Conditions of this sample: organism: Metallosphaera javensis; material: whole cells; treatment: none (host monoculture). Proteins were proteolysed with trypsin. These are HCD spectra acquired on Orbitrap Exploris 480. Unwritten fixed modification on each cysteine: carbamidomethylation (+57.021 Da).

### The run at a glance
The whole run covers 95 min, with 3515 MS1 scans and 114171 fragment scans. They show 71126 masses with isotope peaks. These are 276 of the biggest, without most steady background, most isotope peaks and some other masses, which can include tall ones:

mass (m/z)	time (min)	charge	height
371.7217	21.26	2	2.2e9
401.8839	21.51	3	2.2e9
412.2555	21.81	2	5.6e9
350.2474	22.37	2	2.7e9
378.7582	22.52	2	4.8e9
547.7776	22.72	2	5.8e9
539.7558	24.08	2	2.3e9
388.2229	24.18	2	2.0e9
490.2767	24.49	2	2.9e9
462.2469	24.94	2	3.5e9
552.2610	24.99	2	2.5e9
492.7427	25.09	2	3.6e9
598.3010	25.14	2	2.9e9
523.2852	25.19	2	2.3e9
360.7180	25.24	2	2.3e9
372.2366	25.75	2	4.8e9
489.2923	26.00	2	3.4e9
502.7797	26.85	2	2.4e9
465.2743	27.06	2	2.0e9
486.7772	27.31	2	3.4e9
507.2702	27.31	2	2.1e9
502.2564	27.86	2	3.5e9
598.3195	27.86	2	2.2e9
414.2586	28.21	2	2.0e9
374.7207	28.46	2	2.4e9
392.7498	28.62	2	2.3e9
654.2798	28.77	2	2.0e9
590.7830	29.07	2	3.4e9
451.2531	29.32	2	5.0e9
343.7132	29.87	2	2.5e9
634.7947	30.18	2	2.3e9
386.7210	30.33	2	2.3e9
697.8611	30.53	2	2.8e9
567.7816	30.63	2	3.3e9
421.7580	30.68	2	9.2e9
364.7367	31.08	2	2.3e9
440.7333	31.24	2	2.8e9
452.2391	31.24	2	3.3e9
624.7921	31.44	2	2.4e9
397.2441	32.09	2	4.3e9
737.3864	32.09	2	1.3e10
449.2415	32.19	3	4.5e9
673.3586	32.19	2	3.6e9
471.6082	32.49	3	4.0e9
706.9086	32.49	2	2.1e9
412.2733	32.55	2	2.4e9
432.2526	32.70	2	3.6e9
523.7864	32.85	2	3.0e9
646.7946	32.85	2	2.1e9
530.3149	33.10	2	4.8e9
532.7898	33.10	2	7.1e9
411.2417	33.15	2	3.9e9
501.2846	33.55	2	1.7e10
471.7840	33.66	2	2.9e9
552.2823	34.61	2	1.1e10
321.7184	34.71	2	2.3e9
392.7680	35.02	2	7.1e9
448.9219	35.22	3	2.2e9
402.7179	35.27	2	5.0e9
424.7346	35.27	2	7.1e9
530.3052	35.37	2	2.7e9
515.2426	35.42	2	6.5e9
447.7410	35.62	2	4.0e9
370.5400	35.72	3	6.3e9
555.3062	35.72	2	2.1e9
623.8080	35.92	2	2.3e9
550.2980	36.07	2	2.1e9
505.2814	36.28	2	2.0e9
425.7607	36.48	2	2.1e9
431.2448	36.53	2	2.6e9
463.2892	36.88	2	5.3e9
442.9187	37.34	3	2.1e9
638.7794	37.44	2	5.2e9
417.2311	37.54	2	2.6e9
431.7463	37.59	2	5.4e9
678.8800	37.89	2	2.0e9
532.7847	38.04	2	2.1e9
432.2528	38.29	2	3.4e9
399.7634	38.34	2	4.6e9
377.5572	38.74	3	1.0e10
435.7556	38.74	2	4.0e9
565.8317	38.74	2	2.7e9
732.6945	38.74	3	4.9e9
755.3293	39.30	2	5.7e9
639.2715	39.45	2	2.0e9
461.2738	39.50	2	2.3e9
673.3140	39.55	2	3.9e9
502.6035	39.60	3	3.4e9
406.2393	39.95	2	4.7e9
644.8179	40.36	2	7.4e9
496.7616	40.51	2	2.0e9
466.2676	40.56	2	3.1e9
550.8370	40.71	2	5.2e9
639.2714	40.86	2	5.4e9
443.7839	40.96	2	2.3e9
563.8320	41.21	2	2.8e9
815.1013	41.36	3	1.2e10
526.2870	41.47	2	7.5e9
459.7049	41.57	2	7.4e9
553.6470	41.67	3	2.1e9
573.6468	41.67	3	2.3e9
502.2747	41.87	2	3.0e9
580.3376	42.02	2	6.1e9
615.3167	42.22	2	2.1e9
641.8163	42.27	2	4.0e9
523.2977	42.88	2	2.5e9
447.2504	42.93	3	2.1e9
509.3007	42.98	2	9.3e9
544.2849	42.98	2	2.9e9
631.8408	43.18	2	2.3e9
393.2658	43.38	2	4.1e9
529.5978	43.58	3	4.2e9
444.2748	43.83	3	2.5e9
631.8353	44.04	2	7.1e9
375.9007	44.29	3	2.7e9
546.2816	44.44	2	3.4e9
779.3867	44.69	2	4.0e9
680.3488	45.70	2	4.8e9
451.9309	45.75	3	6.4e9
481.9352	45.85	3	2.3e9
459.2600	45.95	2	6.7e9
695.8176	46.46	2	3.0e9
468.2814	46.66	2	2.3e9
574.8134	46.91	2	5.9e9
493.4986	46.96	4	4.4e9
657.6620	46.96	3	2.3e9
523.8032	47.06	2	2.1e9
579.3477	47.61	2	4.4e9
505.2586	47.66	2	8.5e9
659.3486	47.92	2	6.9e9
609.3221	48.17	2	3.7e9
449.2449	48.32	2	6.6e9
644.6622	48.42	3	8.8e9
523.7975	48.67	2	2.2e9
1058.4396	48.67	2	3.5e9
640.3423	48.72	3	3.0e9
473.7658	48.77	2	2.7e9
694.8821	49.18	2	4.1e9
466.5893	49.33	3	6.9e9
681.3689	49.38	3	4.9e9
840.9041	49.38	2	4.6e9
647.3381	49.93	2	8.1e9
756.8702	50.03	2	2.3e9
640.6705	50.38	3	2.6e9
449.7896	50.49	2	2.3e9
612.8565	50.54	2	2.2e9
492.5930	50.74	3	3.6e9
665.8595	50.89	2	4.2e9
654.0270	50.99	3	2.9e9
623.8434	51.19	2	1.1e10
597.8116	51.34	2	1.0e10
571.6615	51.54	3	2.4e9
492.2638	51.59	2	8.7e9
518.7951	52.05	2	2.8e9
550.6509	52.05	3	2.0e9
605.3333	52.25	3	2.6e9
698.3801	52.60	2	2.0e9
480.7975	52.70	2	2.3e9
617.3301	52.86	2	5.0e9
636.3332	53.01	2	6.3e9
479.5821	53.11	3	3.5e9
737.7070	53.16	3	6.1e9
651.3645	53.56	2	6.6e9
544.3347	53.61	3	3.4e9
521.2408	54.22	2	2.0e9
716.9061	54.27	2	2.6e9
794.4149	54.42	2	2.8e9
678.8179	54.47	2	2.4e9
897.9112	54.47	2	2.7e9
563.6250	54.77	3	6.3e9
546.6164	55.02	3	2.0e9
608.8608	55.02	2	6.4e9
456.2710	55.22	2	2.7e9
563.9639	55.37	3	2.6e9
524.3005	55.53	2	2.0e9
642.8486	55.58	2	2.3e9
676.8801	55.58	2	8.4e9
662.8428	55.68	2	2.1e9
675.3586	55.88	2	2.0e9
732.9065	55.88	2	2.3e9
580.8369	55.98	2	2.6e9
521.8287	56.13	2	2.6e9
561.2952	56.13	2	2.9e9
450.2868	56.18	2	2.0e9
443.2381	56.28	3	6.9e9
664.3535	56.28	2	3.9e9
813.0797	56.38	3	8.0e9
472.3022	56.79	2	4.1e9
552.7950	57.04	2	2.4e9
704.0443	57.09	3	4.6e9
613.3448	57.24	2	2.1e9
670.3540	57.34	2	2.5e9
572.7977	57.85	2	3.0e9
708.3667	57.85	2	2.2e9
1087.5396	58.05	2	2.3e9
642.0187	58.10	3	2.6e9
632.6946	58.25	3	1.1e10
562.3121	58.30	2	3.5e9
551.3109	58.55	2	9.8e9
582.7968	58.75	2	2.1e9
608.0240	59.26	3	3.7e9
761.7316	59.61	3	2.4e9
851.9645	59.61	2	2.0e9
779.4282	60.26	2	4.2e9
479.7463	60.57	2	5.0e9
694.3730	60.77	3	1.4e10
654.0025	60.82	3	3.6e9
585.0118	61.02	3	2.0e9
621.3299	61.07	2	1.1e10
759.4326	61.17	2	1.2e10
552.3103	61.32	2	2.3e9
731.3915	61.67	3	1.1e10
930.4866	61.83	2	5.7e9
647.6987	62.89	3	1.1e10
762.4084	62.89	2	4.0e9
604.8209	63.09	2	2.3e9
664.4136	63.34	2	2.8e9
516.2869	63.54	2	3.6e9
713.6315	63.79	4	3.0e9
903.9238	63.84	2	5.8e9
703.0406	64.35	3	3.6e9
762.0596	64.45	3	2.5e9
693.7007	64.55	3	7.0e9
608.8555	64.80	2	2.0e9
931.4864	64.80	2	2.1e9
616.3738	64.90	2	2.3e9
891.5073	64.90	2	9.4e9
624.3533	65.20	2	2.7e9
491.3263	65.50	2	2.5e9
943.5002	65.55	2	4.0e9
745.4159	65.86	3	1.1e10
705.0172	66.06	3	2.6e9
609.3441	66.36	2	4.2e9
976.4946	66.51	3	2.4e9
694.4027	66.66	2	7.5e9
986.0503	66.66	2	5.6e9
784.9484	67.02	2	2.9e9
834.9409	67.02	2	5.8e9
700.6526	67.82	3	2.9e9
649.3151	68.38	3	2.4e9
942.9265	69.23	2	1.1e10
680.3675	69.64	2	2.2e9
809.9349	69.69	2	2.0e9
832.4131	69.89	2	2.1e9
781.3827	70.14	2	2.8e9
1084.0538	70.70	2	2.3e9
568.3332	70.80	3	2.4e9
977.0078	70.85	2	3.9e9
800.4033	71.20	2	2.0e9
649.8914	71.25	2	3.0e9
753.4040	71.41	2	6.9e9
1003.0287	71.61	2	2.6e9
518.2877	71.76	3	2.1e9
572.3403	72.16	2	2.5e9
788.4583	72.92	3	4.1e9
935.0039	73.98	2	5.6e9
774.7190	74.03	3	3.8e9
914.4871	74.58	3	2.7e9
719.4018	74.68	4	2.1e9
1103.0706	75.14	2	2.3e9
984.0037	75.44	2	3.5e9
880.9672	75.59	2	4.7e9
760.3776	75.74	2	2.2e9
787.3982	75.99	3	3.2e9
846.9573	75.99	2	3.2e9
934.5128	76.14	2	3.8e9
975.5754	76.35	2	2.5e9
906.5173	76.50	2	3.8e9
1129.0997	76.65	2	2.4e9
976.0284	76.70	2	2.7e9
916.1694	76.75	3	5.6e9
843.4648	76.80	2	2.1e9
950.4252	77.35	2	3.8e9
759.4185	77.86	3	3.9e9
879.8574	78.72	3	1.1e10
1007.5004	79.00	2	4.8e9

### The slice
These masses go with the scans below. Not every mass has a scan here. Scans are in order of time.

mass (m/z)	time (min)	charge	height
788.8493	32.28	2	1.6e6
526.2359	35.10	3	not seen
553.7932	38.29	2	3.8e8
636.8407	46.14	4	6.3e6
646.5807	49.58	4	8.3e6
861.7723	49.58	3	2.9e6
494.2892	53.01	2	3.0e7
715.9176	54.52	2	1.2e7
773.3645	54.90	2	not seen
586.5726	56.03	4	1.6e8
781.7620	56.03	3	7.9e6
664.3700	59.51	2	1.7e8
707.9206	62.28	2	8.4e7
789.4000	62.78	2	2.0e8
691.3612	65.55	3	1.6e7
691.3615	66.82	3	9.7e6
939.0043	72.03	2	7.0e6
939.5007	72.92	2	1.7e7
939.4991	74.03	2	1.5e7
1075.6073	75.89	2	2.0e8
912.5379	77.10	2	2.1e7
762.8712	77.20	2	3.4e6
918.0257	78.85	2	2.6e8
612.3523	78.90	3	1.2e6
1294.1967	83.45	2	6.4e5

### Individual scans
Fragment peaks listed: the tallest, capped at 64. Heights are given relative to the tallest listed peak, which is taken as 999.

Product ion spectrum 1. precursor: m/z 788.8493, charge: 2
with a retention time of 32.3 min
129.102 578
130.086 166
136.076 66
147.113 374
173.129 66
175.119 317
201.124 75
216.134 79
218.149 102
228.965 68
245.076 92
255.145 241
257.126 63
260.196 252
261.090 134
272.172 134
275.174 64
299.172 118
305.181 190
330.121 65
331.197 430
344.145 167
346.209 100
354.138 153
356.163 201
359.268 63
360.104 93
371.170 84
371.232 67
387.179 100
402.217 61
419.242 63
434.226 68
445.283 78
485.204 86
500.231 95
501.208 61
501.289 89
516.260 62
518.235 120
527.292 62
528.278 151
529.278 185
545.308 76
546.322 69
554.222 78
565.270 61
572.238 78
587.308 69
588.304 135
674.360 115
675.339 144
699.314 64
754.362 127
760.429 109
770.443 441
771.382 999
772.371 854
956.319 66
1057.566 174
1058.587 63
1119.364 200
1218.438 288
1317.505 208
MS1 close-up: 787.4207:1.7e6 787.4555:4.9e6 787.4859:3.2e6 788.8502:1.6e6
Interpreted peaks:
  129.10 y1-18
  130.09 y1-17
  136.08 imm. Y
  147.11 y1
  245.08 b2
  260.20 y2
  346.21 y6-17^2
  359.27 y3
  360.10 b3
  699.31 internal PHDSYV
  956.32 b8
  1057.57 y9
  1119.36 b9
  1218.44 b10
  1317.51 b11
Candidate peptides:
1) DEDCPHDSYVVIK 0.99

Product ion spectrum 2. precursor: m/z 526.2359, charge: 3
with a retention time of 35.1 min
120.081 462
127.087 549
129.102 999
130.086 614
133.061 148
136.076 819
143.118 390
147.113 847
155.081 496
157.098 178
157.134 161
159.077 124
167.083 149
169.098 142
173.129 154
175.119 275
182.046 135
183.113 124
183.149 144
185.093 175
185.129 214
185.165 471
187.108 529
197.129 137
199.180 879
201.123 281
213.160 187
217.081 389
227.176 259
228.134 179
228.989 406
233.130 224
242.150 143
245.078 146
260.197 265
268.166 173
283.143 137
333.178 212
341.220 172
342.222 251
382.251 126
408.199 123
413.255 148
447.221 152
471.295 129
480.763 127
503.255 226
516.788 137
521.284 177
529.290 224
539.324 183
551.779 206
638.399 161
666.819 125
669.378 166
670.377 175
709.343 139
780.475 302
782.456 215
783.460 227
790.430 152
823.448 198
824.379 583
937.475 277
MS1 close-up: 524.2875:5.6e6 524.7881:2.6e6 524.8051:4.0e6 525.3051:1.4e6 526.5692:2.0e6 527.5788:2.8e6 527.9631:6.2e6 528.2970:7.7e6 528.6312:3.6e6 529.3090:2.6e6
Same neutral mass as scan 1, at another charge, but 3 min later. Recurring here: scan 1's b2, y1 and y2.
Interpreted peaks:
  129.10 y1-18
  130.09 y1-17
  136.08 imm. Y
  147.11 y1
  217.08 a2
  245.08 b2
  260.20 y2
  480.76 y8^2
  529.29 y9^2
  666.82 y11^2
Candidate peptides:
1) DEDCPHDSYVVIK 0.99

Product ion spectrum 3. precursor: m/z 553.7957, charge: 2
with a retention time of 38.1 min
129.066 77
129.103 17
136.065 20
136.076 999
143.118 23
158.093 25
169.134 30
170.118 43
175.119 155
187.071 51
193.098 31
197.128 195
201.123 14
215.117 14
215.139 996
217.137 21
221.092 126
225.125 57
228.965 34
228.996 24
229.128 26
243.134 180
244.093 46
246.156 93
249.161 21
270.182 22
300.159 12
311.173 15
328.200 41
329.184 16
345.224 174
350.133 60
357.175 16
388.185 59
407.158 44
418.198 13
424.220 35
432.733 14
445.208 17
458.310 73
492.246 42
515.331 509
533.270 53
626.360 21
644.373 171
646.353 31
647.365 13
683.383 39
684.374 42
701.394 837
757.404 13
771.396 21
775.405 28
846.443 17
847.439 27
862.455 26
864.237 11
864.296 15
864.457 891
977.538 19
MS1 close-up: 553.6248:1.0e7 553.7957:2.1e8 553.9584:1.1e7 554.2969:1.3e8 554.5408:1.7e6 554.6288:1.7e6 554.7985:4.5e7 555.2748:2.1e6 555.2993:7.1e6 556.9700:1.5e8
Interpreted peaks:
  136.08 imm. Y
  158.09 y1-17
  175.12 y1
  187.07 internal GE
  193.10 internal YG-28
  215.14 a2
  221.09 internal YG
  225.13 b2-18
  229.13 y2-17
  243.13 b2
  244.09 internal GEG
  246.16 y2
  270.18 internal GIV
  328.20 y3-17
  345.22 y3
  350.13 internal YGE
  357.18 internal GEGI
  388.19 b3-18
  407.16 internal YGEG
  424.22 y8-17^2
  432.73 y8^2
  445.21 b4-18
  458.31 y4
  515.33 y5
  626.36 y6-18
  644.37 y6
  683.38 y7-18
  684.37 y7-17
  701.39 y7
  846.44 y8-18
  847.44 y8-17
  864.46 y8
  977.54 y9
Candidate peptides:
1) EIYGEGIVAR 0.99

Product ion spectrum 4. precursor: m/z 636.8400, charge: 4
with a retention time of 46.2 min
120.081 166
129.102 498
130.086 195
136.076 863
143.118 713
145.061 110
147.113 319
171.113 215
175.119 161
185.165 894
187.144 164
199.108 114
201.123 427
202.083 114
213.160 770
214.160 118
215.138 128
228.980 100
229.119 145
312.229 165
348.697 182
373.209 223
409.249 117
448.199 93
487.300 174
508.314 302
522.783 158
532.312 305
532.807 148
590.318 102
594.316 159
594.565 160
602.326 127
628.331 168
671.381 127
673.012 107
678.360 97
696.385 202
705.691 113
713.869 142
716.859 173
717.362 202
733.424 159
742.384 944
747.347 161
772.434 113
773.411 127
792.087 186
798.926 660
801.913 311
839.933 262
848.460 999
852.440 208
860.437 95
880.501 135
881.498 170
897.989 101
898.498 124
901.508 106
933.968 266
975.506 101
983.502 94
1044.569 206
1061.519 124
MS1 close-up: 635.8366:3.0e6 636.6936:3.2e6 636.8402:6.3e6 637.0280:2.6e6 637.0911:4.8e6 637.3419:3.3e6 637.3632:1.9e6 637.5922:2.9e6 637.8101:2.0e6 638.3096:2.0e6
Interpreted peaks:
  129.10 y1-18
  130.09 y1-17
  136.08 imm. Y
  143.12 a2
  147.11 y1
  171.11 b2
  348.70 y6^2
  409.25 internal LPPT
  508.31 internal PPTLV
  594.32 y21^4
  594.57 y21^4 13C
  602.33 y10^2
  671.38 internal PPTLVY
  696.39 y6
  716.86 y12^2
  717.36 y12^2 13C
  792.09 y21^3
  801.91 y14^2
  852.44 y15^2
  933.97 y16^2
  983.50 y17^2
Candidate peptides:
1) GLPPTLVYTGLNDDRVHPMHALK 0.90

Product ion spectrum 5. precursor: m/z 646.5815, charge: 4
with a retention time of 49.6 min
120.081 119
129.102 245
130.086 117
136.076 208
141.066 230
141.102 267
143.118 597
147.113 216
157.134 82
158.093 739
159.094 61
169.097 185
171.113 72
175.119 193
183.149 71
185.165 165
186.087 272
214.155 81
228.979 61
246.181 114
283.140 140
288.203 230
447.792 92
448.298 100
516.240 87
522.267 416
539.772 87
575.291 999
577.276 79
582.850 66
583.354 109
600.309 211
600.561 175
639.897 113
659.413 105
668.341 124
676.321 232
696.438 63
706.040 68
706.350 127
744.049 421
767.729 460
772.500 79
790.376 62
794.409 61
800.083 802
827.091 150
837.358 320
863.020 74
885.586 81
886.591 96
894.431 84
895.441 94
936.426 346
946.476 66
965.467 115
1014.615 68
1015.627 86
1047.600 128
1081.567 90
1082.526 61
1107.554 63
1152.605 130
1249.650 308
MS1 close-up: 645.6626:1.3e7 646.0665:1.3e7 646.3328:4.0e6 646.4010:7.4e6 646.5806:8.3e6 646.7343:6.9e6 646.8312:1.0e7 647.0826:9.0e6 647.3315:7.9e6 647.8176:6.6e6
Interpreted peaks:
  141.10 internal AP-28
  143.12 internal LG-28
  158.09 a2
  169.10 internal AP
  171.11 internal LG
  175.12 y1
  186.09 b2
  214.16 internal AK[+14.0157]
  283.14 b3
  288.20 y2
  539.77 y8^2
  575.29 y9^2
  577.28 y4
  600.31 y21^4
  600.56 y21^4 13C
  668.34 y17^3
  676.32 y11^2
  706.04 y18^3
  744.05 y19^3
  767.73 y20^3
  790.38 y13^2
  800.08 y21^3
  837.36 y6
  895.44 y15^2
  936.43 y7
Candidate peptides:
1) NAPANLGRPILDSDAK[+14.0157]VMEECLR 0.90

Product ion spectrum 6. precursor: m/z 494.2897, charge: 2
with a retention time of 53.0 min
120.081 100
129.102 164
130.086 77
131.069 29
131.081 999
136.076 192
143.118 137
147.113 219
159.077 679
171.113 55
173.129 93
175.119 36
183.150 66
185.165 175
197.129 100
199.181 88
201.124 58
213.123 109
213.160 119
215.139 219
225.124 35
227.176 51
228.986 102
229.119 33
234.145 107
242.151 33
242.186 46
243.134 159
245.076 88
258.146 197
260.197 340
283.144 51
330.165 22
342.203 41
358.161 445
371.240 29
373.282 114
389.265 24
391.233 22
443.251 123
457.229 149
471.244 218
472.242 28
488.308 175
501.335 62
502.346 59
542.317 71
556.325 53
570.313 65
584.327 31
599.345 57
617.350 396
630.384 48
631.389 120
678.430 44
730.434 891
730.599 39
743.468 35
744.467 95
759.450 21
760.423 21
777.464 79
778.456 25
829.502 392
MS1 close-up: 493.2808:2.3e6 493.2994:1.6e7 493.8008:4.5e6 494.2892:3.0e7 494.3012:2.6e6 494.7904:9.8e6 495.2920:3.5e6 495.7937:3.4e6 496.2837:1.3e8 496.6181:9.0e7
Interpreted peaks:
  129.10 y1-18
  130.09 y1-17
  147.11 y1
  201.12 a2
  229.12 b2
  242.19 y2-18
  260.20 y2
  330.17 a3
  358.16 b3
  443.25 a4
  471.24 b4
  599.35 b5
  759.45 y6
Candidate peptides:
1) LDELKEIK 0.55

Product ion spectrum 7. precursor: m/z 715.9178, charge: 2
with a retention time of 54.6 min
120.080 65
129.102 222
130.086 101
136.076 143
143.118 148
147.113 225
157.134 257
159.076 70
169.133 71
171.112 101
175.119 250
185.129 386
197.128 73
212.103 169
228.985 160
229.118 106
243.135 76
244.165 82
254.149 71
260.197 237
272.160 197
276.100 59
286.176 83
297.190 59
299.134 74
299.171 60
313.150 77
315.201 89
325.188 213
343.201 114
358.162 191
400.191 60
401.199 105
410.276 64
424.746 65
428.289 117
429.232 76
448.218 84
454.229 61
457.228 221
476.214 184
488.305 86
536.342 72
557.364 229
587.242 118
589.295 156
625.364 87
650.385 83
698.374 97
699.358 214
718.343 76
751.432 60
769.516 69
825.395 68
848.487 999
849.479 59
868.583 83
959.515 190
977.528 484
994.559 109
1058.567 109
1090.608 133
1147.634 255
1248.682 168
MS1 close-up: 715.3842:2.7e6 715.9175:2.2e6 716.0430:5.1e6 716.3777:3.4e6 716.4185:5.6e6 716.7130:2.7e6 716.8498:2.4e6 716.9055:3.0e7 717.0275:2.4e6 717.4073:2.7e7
Interpreted peaks:
  129.10 y1-18
  130.09 y1-17
  147.11 y1
  212.10 b3-64
  260.20 y2
  276.10 b3
  313.15 b4-64
  557.36 y5
  769.52 y7
  868.58 y8
Candidate peptides:
1) AGM[+15.9949]TSVVLVPTVIK 0.90
Likely also present: LATGIEPTNYILK (2+), giving b2 185.13, b3 286.18, y4 536.34, y5 650.39, y6 751.43, y7 848.49, y8 977.53, y9 1090.61, y10 1147.63, y11 1248.68

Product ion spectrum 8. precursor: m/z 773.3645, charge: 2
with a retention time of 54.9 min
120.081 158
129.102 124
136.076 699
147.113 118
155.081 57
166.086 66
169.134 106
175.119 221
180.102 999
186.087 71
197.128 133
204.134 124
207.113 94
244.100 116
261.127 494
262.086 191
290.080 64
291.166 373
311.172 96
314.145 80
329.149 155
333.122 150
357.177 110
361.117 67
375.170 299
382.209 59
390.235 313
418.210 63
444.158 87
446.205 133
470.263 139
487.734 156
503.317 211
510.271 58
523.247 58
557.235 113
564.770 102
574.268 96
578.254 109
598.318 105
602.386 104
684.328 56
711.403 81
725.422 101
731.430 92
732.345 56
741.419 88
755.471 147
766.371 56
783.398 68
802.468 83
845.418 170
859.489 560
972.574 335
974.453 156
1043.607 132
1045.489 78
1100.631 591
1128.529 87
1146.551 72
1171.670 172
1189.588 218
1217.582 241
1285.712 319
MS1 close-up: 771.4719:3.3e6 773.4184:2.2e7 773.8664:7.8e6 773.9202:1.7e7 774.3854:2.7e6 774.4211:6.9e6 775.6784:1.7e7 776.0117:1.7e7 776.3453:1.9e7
Interpreted peaks:
  120.08 imm. F
  136.08 imm. Y
  166.09 y1
  329.15 y2
  487.73 b8^2
  523.25 b9^2
  564.77 b10-18^2
  578.25 b4
  732.35 b6
  845.42 b7
  974.45 b8
  1045.49 b9
  1128.53 b10-18
  1146.55 b10
  1189.59 a11
  1217.58 b11
Candidate peptides:
1) YREEPGLEATAYF 0.99

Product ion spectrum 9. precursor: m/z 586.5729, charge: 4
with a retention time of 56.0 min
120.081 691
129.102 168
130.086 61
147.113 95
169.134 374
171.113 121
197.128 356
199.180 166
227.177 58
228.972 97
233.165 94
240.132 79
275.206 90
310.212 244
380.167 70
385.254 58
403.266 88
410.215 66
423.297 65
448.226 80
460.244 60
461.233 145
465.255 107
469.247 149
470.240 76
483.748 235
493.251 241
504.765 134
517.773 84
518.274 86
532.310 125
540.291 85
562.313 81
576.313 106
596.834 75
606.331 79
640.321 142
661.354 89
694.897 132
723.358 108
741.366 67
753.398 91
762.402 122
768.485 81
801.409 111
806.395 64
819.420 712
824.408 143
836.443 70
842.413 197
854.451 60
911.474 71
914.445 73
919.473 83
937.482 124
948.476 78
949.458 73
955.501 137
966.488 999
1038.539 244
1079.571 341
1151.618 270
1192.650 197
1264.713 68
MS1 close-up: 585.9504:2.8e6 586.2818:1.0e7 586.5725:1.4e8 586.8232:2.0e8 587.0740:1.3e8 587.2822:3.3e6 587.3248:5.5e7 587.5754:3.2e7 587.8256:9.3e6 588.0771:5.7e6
Interpreted peaks:
  120.08 imm. F
  129.10 y1-18
  130.09 y1-17
  147.11 y1
  169.13 internal PV-28
  171.11 b2
  197.13 internal PV
  199.18 internal LI-28
  227.18 internal LI
  275.21 y2
  310.21 internal PVL
  380.17 internal GANH
  385.25 y3-18
  403.27 y3
  410.22 y7^2
  423.30 internal PVLI
  465.26 a5
  469.25 b9-18^2
  483.75 y8^2
  493.25 b5
  517.77 b10-18^2
  518.27 b10-18^2 13C
  532.31 y4
  540.29 y9^2
  576.31 b11^2
  596.83 y10^2
  606.33 b6
  661.35 y5
  694.90 y12^2
  753.40 b7
  762.40 y6
  801.41 y7-18
  819.42 y7
  836.44 b8-18
  854.45 b8
  937.48 b9-18
  948.48 y8-18
  949.46 y8-17
  955.50 b9
  966.49 y8
  1079.57 y9
  1151.62 b11
  1192.65 y10
  1264.71 b12
Candidate peptides:
1) IGANHLFTTPVLIFGTEEQKK 0.99

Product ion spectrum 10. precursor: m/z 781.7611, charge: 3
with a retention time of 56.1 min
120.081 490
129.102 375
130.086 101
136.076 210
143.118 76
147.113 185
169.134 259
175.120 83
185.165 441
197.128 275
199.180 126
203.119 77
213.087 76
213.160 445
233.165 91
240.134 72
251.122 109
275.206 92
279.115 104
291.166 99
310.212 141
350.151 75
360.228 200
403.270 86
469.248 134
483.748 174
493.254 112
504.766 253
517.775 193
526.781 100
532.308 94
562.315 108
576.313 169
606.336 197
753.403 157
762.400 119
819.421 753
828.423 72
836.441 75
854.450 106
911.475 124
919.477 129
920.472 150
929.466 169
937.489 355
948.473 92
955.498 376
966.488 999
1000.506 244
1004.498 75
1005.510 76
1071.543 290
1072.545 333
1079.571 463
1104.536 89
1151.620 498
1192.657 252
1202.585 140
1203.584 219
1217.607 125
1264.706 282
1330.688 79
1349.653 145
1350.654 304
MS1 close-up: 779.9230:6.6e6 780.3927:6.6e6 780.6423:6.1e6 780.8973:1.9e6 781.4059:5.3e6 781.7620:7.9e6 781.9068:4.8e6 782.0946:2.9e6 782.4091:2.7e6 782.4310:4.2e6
The same neutral mass as scan 9, in a different charge state and at about the same time. Recurring here: that scan's y3, y4, y6, y7, y8, y8^2, y9 and y10.
Interpreted peaks:
  120.08 imm. F
  129.10 y1-18
  130.09 y1-17
  143.12 a2
  147.11 y1
  169.13 internal PV-28
  185.17 internal VL-28
  197.13 internal PV
  213.16 internal VL
  275.21 y2
  310.21 internal PVL
  403.27 y3
  469.25 b9-18^2
  483.75 y8^2
  493.25 b5
  517.78 b10-18^2
  526.78 b10^2
  532.31 y4
  576.31 b11^2
  606.34 b6
  753.40 b7
  762.40 y6
  819.42 y7
  836.44 b8-18
  854.45 b8
  937.49 b9-18
  948.47 y8-18
  955.50 b9
  966.49 y8
  1079.57 y9
  1151.62 b11
  1192.66 y10
  1264.71 b12
Candidate peptides:
1) IGANHLFTTPVLIFGTEEQKK 0.99

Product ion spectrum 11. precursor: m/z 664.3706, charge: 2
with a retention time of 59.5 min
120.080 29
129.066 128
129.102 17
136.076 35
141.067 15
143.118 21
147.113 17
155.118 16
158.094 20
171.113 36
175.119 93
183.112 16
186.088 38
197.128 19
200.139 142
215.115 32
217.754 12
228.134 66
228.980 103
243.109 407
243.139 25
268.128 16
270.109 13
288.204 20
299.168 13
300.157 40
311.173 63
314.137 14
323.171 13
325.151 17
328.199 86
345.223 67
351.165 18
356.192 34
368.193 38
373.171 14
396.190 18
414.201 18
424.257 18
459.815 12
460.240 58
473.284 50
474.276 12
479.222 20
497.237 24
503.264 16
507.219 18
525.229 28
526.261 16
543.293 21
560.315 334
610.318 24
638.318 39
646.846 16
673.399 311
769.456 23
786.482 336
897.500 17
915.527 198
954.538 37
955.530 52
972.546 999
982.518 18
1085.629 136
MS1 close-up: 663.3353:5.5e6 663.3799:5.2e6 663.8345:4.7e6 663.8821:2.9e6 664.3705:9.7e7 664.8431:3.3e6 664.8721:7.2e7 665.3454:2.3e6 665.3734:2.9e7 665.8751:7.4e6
Interpreted peaks:
  129.07 b2
  143.12 internal LG-28
  158.09 y1-17
  171.11 internal LG
  175.12 y1
  186.09 internal AN
  200.14 internal NL-28
  215.12 a3
  228.13 internal NL
  243.11 b3
  288.20 y2
  299.17 internal ANL
  300.16 internal LGE
  328.20 y3-17
  345.22 y3
  356.19 b4
  396.19 b5-17
  414.20 internal NLGE
  473.28 y4
  525.23 b6-17
  543.29 y5-17
  560.32 y5
  638.32 b7-17
  673.40 y6
  769.46 y7-17
  786.48 y7
  915.53 y8
  954.54 y9-18
  972.55 y9
  1085.63 y10
Candidate peptides:
1) GANLGELLSQGIR 0.99

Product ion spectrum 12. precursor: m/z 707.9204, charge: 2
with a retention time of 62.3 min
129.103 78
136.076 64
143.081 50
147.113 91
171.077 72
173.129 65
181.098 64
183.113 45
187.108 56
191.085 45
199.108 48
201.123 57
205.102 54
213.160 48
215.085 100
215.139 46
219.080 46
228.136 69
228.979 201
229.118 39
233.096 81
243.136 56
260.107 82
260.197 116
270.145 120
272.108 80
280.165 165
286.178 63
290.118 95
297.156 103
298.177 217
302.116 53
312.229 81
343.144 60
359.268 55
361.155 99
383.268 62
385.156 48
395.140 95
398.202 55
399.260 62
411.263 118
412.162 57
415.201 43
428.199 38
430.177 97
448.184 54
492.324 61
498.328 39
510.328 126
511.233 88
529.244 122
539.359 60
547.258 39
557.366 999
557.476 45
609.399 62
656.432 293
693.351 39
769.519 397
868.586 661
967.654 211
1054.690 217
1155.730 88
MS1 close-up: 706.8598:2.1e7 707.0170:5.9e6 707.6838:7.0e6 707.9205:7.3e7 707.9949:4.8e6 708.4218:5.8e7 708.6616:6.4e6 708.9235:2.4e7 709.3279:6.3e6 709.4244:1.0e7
Compared with scan 7, the neutral mass is about 15.99 Da lighter. Recurring here: that scan's y1, y2, y5, y7 and y8. Shifted by that mass: scan 7's b3 to 260.11.
Interpreted peaks:
  129.10 y1-18
  147.11 y1
  173.13 internal TV-28
  181.10 internal PT-18
  183.11 internal TV-18
  187.11 internal SV
  199.11 internal PT
  201.12 internal TV
  205.10 internal MT-28
  213.16 internal VL
  215.09 internal MT-18
  233.10 internal MT
  260.11 b3
  260.20 y2
  272.11 internal GMT-18
  280.17 internal VPT-18
  286.18 internal SVV
  290.12 internal GMT
  298.18 internal VPT
  312.23 internal VVL
  343.14 b4-18
  359.27 y3
  361.16 b4
  399.26 internal SVVL
  411.26 internal LVPT
  430.18 b5-18
  448.18 b5
  529.24 b6-18
  539.36 y5-18
  547.26 b6
  557.37 y5
  656.43 y6
  769.52 y7
  868.59 y8
  967.65 y9
  1054.69 y10
  1155.73 y11
Candidate peptides:
1) AGMTSVVLVPTVIK 0.99

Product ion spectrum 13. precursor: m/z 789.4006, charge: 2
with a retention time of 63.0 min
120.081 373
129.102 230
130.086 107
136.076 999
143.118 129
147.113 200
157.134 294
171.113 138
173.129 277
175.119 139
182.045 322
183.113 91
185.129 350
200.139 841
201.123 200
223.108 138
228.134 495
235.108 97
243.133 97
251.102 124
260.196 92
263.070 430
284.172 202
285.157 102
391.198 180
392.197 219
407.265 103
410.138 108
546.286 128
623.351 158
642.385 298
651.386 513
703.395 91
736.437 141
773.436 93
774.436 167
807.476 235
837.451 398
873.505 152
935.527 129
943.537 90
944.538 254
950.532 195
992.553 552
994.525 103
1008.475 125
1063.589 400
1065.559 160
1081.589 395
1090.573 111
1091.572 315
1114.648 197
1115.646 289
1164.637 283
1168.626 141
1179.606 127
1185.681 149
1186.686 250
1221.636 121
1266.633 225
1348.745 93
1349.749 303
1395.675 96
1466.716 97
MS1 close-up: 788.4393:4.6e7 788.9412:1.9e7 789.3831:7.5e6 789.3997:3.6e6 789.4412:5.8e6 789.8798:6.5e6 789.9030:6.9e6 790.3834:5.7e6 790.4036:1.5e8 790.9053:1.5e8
Interpreted peaks:
  120.08 imm. F
  136.08 imm. Y
  175.12 y1
  223.11 a2
  251.10 b2
  623.35 y5
  736.44 y6
  807.48 y7
  935.53 y8
  992.55 y9
  1063.59 y10
  1164.64 y11
Candidate peptides:
1) YSYTAGQALSTFLR 0.99
Likely also present: DM[+15.9949]FSPDLNPGELVK (2+), giving y1 147.11, b2 263.07, b3 410.14, y6 642.39, y10 1081.59, y11 1168.63

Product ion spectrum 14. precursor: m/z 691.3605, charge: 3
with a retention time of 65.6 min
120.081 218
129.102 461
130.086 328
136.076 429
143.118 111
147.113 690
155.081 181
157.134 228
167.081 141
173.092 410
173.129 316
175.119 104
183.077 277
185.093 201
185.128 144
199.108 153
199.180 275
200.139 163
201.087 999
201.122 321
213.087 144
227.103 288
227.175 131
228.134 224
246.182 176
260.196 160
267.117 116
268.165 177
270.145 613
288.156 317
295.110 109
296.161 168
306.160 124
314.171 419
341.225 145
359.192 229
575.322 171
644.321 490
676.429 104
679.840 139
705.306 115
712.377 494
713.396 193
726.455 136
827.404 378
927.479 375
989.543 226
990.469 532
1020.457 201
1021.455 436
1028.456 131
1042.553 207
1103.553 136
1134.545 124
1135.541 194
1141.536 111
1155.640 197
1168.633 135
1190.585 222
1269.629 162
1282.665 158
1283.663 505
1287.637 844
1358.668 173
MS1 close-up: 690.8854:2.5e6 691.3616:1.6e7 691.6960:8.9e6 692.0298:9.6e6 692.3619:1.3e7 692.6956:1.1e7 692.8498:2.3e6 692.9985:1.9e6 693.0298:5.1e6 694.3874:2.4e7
Interpreted peaks:
  129.10 y1-18
  130.09 y1-17
  136.08 imm. Y
  147.11 y1
  157.13 internal AI-28
  167.08 internal PS-18
  173.09 a2
  173.13 internal IS-28
  183.08 b2-18
  185.09 internal PS
  185.13 internal AI
  199.18 internal II-28
  201.09 b2
  201.12 internal IS
  227.18 internal II
  260.20 y2
  270.15 internal ISS-18
  288.16 internal ISS
  296.16 b3-18
  314.17 b3
  359.19 internal SSIA
  575.32 y4
  644.32 y10^2
  679.84 y11^2
  712.38 y5
  827.40 y6
  990.47 y7
  1103.55 y8
  1190.59 y9
  1269.63 y10-18
  1287.64 y10
  1358.67 y11
Candidate peptides:
1) EAIISSIAPSIYDHWEIK 0.99

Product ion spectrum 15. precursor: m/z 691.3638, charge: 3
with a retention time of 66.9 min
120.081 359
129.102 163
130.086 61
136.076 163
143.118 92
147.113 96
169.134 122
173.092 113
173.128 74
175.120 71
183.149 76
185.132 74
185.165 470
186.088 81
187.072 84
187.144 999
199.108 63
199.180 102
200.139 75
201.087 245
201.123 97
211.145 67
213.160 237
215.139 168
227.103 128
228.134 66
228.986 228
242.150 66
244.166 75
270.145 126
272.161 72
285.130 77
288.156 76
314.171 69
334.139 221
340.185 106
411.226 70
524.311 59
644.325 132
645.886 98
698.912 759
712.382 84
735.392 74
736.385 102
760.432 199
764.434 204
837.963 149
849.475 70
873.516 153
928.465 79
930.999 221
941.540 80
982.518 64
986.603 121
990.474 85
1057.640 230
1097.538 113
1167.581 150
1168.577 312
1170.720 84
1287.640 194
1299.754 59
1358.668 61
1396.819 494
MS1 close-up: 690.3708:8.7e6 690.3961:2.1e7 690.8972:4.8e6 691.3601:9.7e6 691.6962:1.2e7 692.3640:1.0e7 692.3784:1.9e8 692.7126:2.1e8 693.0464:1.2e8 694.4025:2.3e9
The same precursor as scan 14. Recurring here: that scan's b2, b3, y1, y5, y7, y10, y10^2 and y11.
Interpreted peaks:
  129.10 y1-18
  130.09 y1-17
  136.08 imm. Y
  147.11 y1
  173.09 a2
  201.09 b2
  314.17 b3
  644.33 y10^2
  712.38 y5
  736.39 y12^2
  990.47 y7
  1287.64 y10
  1358.67 y11
Candidate peptides:
1) EAIISSIAPSIYDHWEIK 0.90

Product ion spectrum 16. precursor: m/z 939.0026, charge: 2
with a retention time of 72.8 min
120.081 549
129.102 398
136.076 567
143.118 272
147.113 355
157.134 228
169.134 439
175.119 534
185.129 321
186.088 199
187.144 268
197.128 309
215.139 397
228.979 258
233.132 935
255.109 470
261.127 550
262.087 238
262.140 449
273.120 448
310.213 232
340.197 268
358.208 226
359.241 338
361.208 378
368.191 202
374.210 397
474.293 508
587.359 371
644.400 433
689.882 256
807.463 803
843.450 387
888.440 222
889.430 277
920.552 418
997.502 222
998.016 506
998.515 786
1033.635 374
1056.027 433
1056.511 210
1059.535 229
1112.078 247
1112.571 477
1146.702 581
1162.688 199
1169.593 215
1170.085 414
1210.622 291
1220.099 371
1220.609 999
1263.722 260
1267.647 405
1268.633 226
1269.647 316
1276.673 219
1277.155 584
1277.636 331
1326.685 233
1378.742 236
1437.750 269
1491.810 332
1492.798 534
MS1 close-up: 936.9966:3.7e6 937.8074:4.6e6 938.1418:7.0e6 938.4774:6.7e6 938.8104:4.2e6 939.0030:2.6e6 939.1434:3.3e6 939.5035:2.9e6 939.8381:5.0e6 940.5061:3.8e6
Interpreted peaks:
  129.10 y1-18
  136.08 imm. Y
  147.11 y1
  186.09 b3
  255.11 b4-18
  262.14 y2
  273.12 b4
  361.21 y3
  368.19 b5-18
  474.29 y4
  644.40 y6
  807.46 y7
  920.55 y8
  1033.64 y9
  1491.81 y13
Candidate peptides:
1) AGGSINDTQLIYGIIVDK 0.99

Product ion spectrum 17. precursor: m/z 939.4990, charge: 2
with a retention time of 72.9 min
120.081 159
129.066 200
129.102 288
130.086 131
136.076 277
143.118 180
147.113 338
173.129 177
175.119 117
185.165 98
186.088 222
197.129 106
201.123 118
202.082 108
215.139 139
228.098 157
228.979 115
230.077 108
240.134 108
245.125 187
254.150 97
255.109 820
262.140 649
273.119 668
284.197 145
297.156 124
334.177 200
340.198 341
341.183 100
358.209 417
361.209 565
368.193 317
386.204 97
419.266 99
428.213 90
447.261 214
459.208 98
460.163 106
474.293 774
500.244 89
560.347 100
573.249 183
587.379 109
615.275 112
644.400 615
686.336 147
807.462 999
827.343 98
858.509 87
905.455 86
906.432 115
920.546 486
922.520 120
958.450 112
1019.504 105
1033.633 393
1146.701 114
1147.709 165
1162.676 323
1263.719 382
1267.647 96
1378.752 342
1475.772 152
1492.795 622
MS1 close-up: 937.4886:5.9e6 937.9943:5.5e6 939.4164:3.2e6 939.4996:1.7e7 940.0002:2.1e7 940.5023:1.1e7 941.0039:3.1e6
Against scan 16, this peptide measures about 0.99 Da heavier. Recurring here: that scan's y1, y2, y3, y4, y6, y7, y8 and y9. Moved by the same mass: scan 16's y13 to 1492.80.
Interpreted peaks:
  129.07 b2
  129.10 y1-18
  130.09 y1-17
  136.08 imm. Y
  147.11 y1
  173.13 internal SI-28
  186.09 b3
  201.12 internal SI
  202.08 internal GGS
  230.08 internal ND
  245.13 a4
  255.11 b4-18
  262.14 y2
  273.12 b4
  284.20 internal GII
  334.18 internal IYG
  358.21 a5
  361.21 y3
  368.19 b5-18
  386.20 b5
  447.26 internal LIYG
  459.21 internal DTQ[+0.9840]L
  474.29 y4
  500.24 b6
  587.38 y5
  615.28 b7
  644.40 y6
  807.46 y7
  920.55 y8
  958.45 b10
  1033.63 y9
  1162.68 y10
  1263.72 y11
  1378.75 y12
  1475.77 y13-17
  1492.80 y13
Candidate peptides:
1) AGGSINDTQ[+0.9840]LIYGIIVDK 0.99

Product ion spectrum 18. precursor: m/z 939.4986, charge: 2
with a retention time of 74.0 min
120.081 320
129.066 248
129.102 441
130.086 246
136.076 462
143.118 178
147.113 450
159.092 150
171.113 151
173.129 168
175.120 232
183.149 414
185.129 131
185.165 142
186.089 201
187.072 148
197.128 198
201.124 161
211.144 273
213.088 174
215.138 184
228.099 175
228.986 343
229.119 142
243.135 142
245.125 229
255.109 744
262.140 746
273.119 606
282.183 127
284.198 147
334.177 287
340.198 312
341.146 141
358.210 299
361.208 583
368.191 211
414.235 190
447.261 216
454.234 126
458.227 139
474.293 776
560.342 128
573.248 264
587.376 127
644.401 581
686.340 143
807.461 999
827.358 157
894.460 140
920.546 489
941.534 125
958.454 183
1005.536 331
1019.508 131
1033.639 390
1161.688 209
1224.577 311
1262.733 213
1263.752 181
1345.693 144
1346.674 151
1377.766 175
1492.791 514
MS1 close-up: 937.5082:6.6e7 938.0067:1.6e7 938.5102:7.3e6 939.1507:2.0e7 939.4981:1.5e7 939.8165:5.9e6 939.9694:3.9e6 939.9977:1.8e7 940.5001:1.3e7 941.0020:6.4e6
The same precursor as scan 17. A modification may sit on another residue here, which would move the fragments between the two sites. Recurring here: scan 17's y3, y4, y5, y6, y7, y8, y9 and y13.
Interpreted peaks:
  129.07 b2
  129.10 y1-18
  130.09 y1-17
  136.08 imm. Y
  143.12 internal GI-28
  147.11 y1
  171.11 internal GI
  173.13 internal SI-28
  186.09 b3
  201.12 internal SI
  229.12 internal IN[+0.9840]
  245.13 a4
  255.11 b4-18
  262.14 y2
  273.12 b4
  284.20 internal GII
  334.18 internal IYG
  361.21 y3
  368.19 b5-18
  447.26 internal LIYG
  458.23 internal DTQL
  474.29 y4
  587.38 y5
  644.40 y6
  807.46 y7
  827.36 b9-18
  920.55 y8
  958.45 b10
  1033.64 y9
  1161.69 y10
  1262.73 y11
  1377.77 y12
  1492.79 y13
Candidate peptides:
1) AGGSIN[+0.9840]DTQLIYGIIVDK 0.99

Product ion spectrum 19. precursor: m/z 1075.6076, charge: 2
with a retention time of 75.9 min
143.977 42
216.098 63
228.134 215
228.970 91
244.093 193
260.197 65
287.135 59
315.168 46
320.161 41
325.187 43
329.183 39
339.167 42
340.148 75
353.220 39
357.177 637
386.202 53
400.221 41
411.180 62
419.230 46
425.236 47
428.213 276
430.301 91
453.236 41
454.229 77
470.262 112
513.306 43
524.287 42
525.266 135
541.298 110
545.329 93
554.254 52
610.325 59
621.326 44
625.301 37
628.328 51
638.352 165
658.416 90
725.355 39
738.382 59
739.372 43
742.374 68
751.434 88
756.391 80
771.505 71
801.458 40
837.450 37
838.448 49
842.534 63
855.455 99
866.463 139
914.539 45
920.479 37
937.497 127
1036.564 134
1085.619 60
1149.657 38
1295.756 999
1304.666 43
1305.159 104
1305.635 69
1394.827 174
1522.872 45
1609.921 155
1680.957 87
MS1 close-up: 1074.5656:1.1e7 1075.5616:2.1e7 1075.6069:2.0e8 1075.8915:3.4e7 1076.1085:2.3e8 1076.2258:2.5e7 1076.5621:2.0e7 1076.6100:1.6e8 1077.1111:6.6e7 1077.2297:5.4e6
Interpreted peaks:
  216.10 internal SQ
  228.13 b2
  244.09 internal NE
  260.20 y2
  287.14 internal ASQ
  315.17 internal SQV
  325.19 internal QVP
  329.18 a3
  339.17 b3-18
  340.15 b3-17
  357.18 b3
  386.20 internal ASQV
  400.22 internal LASQ
  428.21 internal NELA
  430.30 y4
  453.24 b4-17
  454.23 internal PINE
  470.26 b4
  513.31 a5
  525.27 internal PINEA
  541.30 b5
  545.33 y5
  610.33 b6-18
  628.33 b6
  638.35 internal PINEAL
  658.42 y6
  738.38 b7-18
  739.37 b7-17
  756.39 b7
  771.51 y7
  837.45 b8-18
  842.53 y8
  855.46 b8
  1085.62 y10
  1295.76 y12
  1394.83 y13
  1522.87 y14
  1609.92 y15
  1680.96 y16
Candidate peptides:
1) INELASQVPINEALLDAVIK 0.99

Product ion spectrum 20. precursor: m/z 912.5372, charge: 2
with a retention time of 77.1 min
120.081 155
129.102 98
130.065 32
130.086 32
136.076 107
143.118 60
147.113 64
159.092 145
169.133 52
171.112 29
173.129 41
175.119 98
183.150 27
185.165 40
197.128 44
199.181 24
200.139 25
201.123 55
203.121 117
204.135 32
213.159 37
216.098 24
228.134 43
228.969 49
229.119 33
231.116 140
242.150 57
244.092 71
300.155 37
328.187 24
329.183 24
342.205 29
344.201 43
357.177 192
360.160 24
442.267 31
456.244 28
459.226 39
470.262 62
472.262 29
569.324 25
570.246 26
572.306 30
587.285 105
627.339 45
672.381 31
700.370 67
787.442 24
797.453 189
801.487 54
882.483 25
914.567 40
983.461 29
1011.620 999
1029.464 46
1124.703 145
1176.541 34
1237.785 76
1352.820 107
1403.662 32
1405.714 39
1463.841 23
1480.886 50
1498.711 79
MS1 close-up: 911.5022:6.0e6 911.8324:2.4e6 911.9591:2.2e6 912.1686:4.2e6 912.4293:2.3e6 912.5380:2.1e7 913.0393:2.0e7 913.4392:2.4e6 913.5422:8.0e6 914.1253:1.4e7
Interpreted peaks:
  143.12 internal IG-28
  171.11 internal IG
  175.12 y1
  185.17 internal VI-28
  201.12 internal DL-28
  203.12 a2
  213.16 internal VI
  216.10 internal QD-28
  229.12 internal DL
  231.12 b2
  242.15 internal IQ
  244.09 internal QD
  300.16 internal IGE
  342.21 internal DLI
  344.20 b3
  357.18 internal IQD
  456.24 internal VIQD
  470.26 internal IQDL
  472.26 b4
  587.29 b5
  700.37 b6
  801.49 y7
  914.57 y8
  1011.62 y9
  1124.70 y10
  1237.79 y11
  1352.82 y12
  1463.84 y13-17
  1480.89 y13
Candidate peptides:
1) MVIQDLIPIGETIIIR 0.99

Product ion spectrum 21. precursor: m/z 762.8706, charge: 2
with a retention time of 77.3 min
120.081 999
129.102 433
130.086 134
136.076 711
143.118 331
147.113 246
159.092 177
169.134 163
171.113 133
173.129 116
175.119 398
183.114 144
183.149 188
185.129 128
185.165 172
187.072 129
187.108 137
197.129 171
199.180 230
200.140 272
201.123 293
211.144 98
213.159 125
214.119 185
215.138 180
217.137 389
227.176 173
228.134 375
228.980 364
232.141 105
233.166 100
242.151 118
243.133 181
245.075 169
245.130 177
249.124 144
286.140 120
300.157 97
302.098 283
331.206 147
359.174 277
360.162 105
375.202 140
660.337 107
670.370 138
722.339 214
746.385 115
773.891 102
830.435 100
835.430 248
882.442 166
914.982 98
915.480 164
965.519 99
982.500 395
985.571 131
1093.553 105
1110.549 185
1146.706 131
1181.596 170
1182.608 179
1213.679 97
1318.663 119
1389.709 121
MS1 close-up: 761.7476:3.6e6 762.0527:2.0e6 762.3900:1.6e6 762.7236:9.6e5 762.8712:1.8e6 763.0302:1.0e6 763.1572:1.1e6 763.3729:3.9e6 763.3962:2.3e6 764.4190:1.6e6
Interpreted peaks: no ion series assigned
Candidate peptides: no reliable match

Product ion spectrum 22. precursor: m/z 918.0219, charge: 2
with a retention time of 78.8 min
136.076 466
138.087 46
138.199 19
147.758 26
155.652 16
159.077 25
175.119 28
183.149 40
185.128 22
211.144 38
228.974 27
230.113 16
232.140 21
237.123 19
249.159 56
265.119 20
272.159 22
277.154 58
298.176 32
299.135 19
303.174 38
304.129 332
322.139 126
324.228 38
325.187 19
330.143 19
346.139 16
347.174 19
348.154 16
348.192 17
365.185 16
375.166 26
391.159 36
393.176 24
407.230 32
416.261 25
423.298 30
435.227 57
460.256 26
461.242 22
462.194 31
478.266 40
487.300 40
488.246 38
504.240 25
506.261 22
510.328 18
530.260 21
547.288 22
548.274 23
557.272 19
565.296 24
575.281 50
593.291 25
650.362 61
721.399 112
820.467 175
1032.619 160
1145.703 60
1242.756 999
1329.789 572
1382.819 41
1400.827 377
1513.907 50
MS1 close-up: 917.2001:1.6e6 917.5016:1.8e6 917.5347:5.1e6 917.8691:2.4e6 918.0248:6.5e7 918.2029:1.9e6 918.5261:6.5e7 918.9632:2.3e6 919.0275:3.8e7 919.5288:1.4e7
Interpreted peaks:
  136.08 imm. Y
  159.08 b2
  175.12 y1
  183.15 internal PI-28
  185.13 internal LA
  211.14 internal PI
  232.14 y2
  237.12 internal TY-28
  249.16 internal YL-28
  265.12 internal TY
  272.16 internal LAS
  277.15 internal YL
  298.18 internal SPI
  303.17 y3
  304.13 b3-18
  322.14 b3
  324.23 internal PIL
  348.19 internal YLA
  407.23 a4
  416.26 y4
  423.30 internal PILV
  435.23 b4
  478.27 a5
  487.30 y5
  488.25 b5-18
  506.26 b5
  565.30 a6
  575.28 b6-18
  593.29 b6
  650.36 y6
  721.40 y7
  820.47 y8
  1032.62 y10
  1145.70 y11
  1242.76 y12
  1329.79 y13
  1382.82 y14-18
  1400.83 y14
  1513.91 y15
Candidate peptides:
1) GTYLASPILVVAYALAGR 0.99

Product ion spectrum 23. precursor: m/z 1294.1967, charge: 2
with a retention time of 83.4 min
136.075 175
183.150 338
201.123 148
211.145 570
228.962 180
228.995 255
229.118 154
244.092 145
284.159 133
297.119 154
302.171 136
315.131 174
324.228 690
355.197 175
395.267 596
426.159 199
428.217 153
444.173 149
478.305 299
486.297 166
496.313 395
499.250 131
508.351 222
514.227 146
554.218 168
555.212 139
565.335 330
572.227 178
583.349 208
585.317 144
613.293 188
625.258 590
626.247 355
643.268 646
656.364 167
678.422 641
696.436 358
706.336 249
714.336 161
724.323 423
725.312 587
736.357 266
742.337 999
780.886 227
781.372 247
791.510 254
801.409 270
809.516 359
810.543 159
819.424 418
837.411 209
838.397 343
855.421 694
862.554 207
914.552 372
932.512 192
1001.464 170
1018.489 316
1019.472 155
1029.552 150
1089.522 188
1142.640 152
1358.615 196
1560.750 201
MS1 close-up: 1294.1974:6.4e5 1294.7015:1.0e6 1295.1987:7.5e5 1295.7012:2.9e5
Interpreted peaks:
  136.08 imm. Y
  183.15 internal LP-28
  201.12 y2-18
  211.15 internal LP
  244.09 b2
  284.16 internal TSL-18
  297.12 b3-18
  302.17 internal TSL
  315.13 b3
  324.23 internal LPI
  395.27 internal LALP
  426.16 b4-18
  428.22 internal EQAV
  444.17 b4
  496.31 internal PILAT
  554.22 b5-18
  555.21 b5-17
  572.23 b5
  583.35 internal PILATS
  625.26 b6-18
  626.25 b6-17
  643.27 b6
  724.32 b7-18
  725.31 b7-17
  742.34 b7
  837.41 b8-18
  838.40 b8-17
  855.42 b8
  914.55 y9
  1001.46 b9-17
  1018.49 b9
  1089.52 b10
  1358.62 b13-18
  1560.75 b15
Candidate peptides:
1) ENAEQAVIYADATLALPILATSLIS 0.90

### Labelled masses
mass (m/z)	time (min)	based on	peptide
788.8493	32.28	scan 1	DEDCPHDSYVVIK
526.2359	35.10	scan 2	DEDCPHDSYVVIK
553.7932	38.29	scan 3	EIYGEGIVAR
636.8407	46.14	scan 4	GLPPTLVYTGLNDDRVHPMHALK
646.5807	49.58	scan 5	NAPANLGRPILDSDAK[+14.0157]VMEECLR
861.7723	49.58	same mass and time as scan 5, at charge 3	NAPANLGRPILDSDAK[+14.0157]VMEECLR
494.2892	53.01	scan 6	LDELKEIK (uncertain)
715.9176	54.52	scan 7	AGM[+15.9949]TSVVLVPTVIK
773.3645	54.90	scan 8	YREEPGLEATAYF
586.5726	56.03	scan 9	IGANHLFTTPVLIFGTEEQKK
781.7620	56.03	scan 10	IGANHLFTTPVLIFGTEEQKK
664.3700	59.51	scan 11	GANLGELLSQGIR
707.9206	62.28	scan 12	AGMTSVVLVPTVIK
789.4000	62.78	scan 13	YSYTAGQALSTFLR
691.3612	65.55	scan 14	EAIISSIAPSIYDHWEIK
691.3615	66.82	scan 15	EAIISSIAPSIYDHWEIK
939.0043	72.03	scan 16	AGGSINDTQLIYGIIVDK
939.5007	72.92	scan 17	AGGSINDTQ[+0.9840]LIYGIIVDK
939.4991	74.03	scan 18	AGGSIN[+0.9840]DTQLIYGIIVDK
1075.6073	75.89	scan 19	INELASQVPINEALLDAVIK
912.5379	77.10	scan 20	MVIQDLIPIGETIIIR
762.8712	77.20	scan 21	unassigned
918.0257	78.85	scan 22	GTYLASPILVVAYALAGR
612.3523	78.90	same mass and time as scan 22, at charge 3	GTYLASPILVVAYALAGR
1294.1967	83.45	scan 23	ENAEQAVIYADATLALPILATSLIS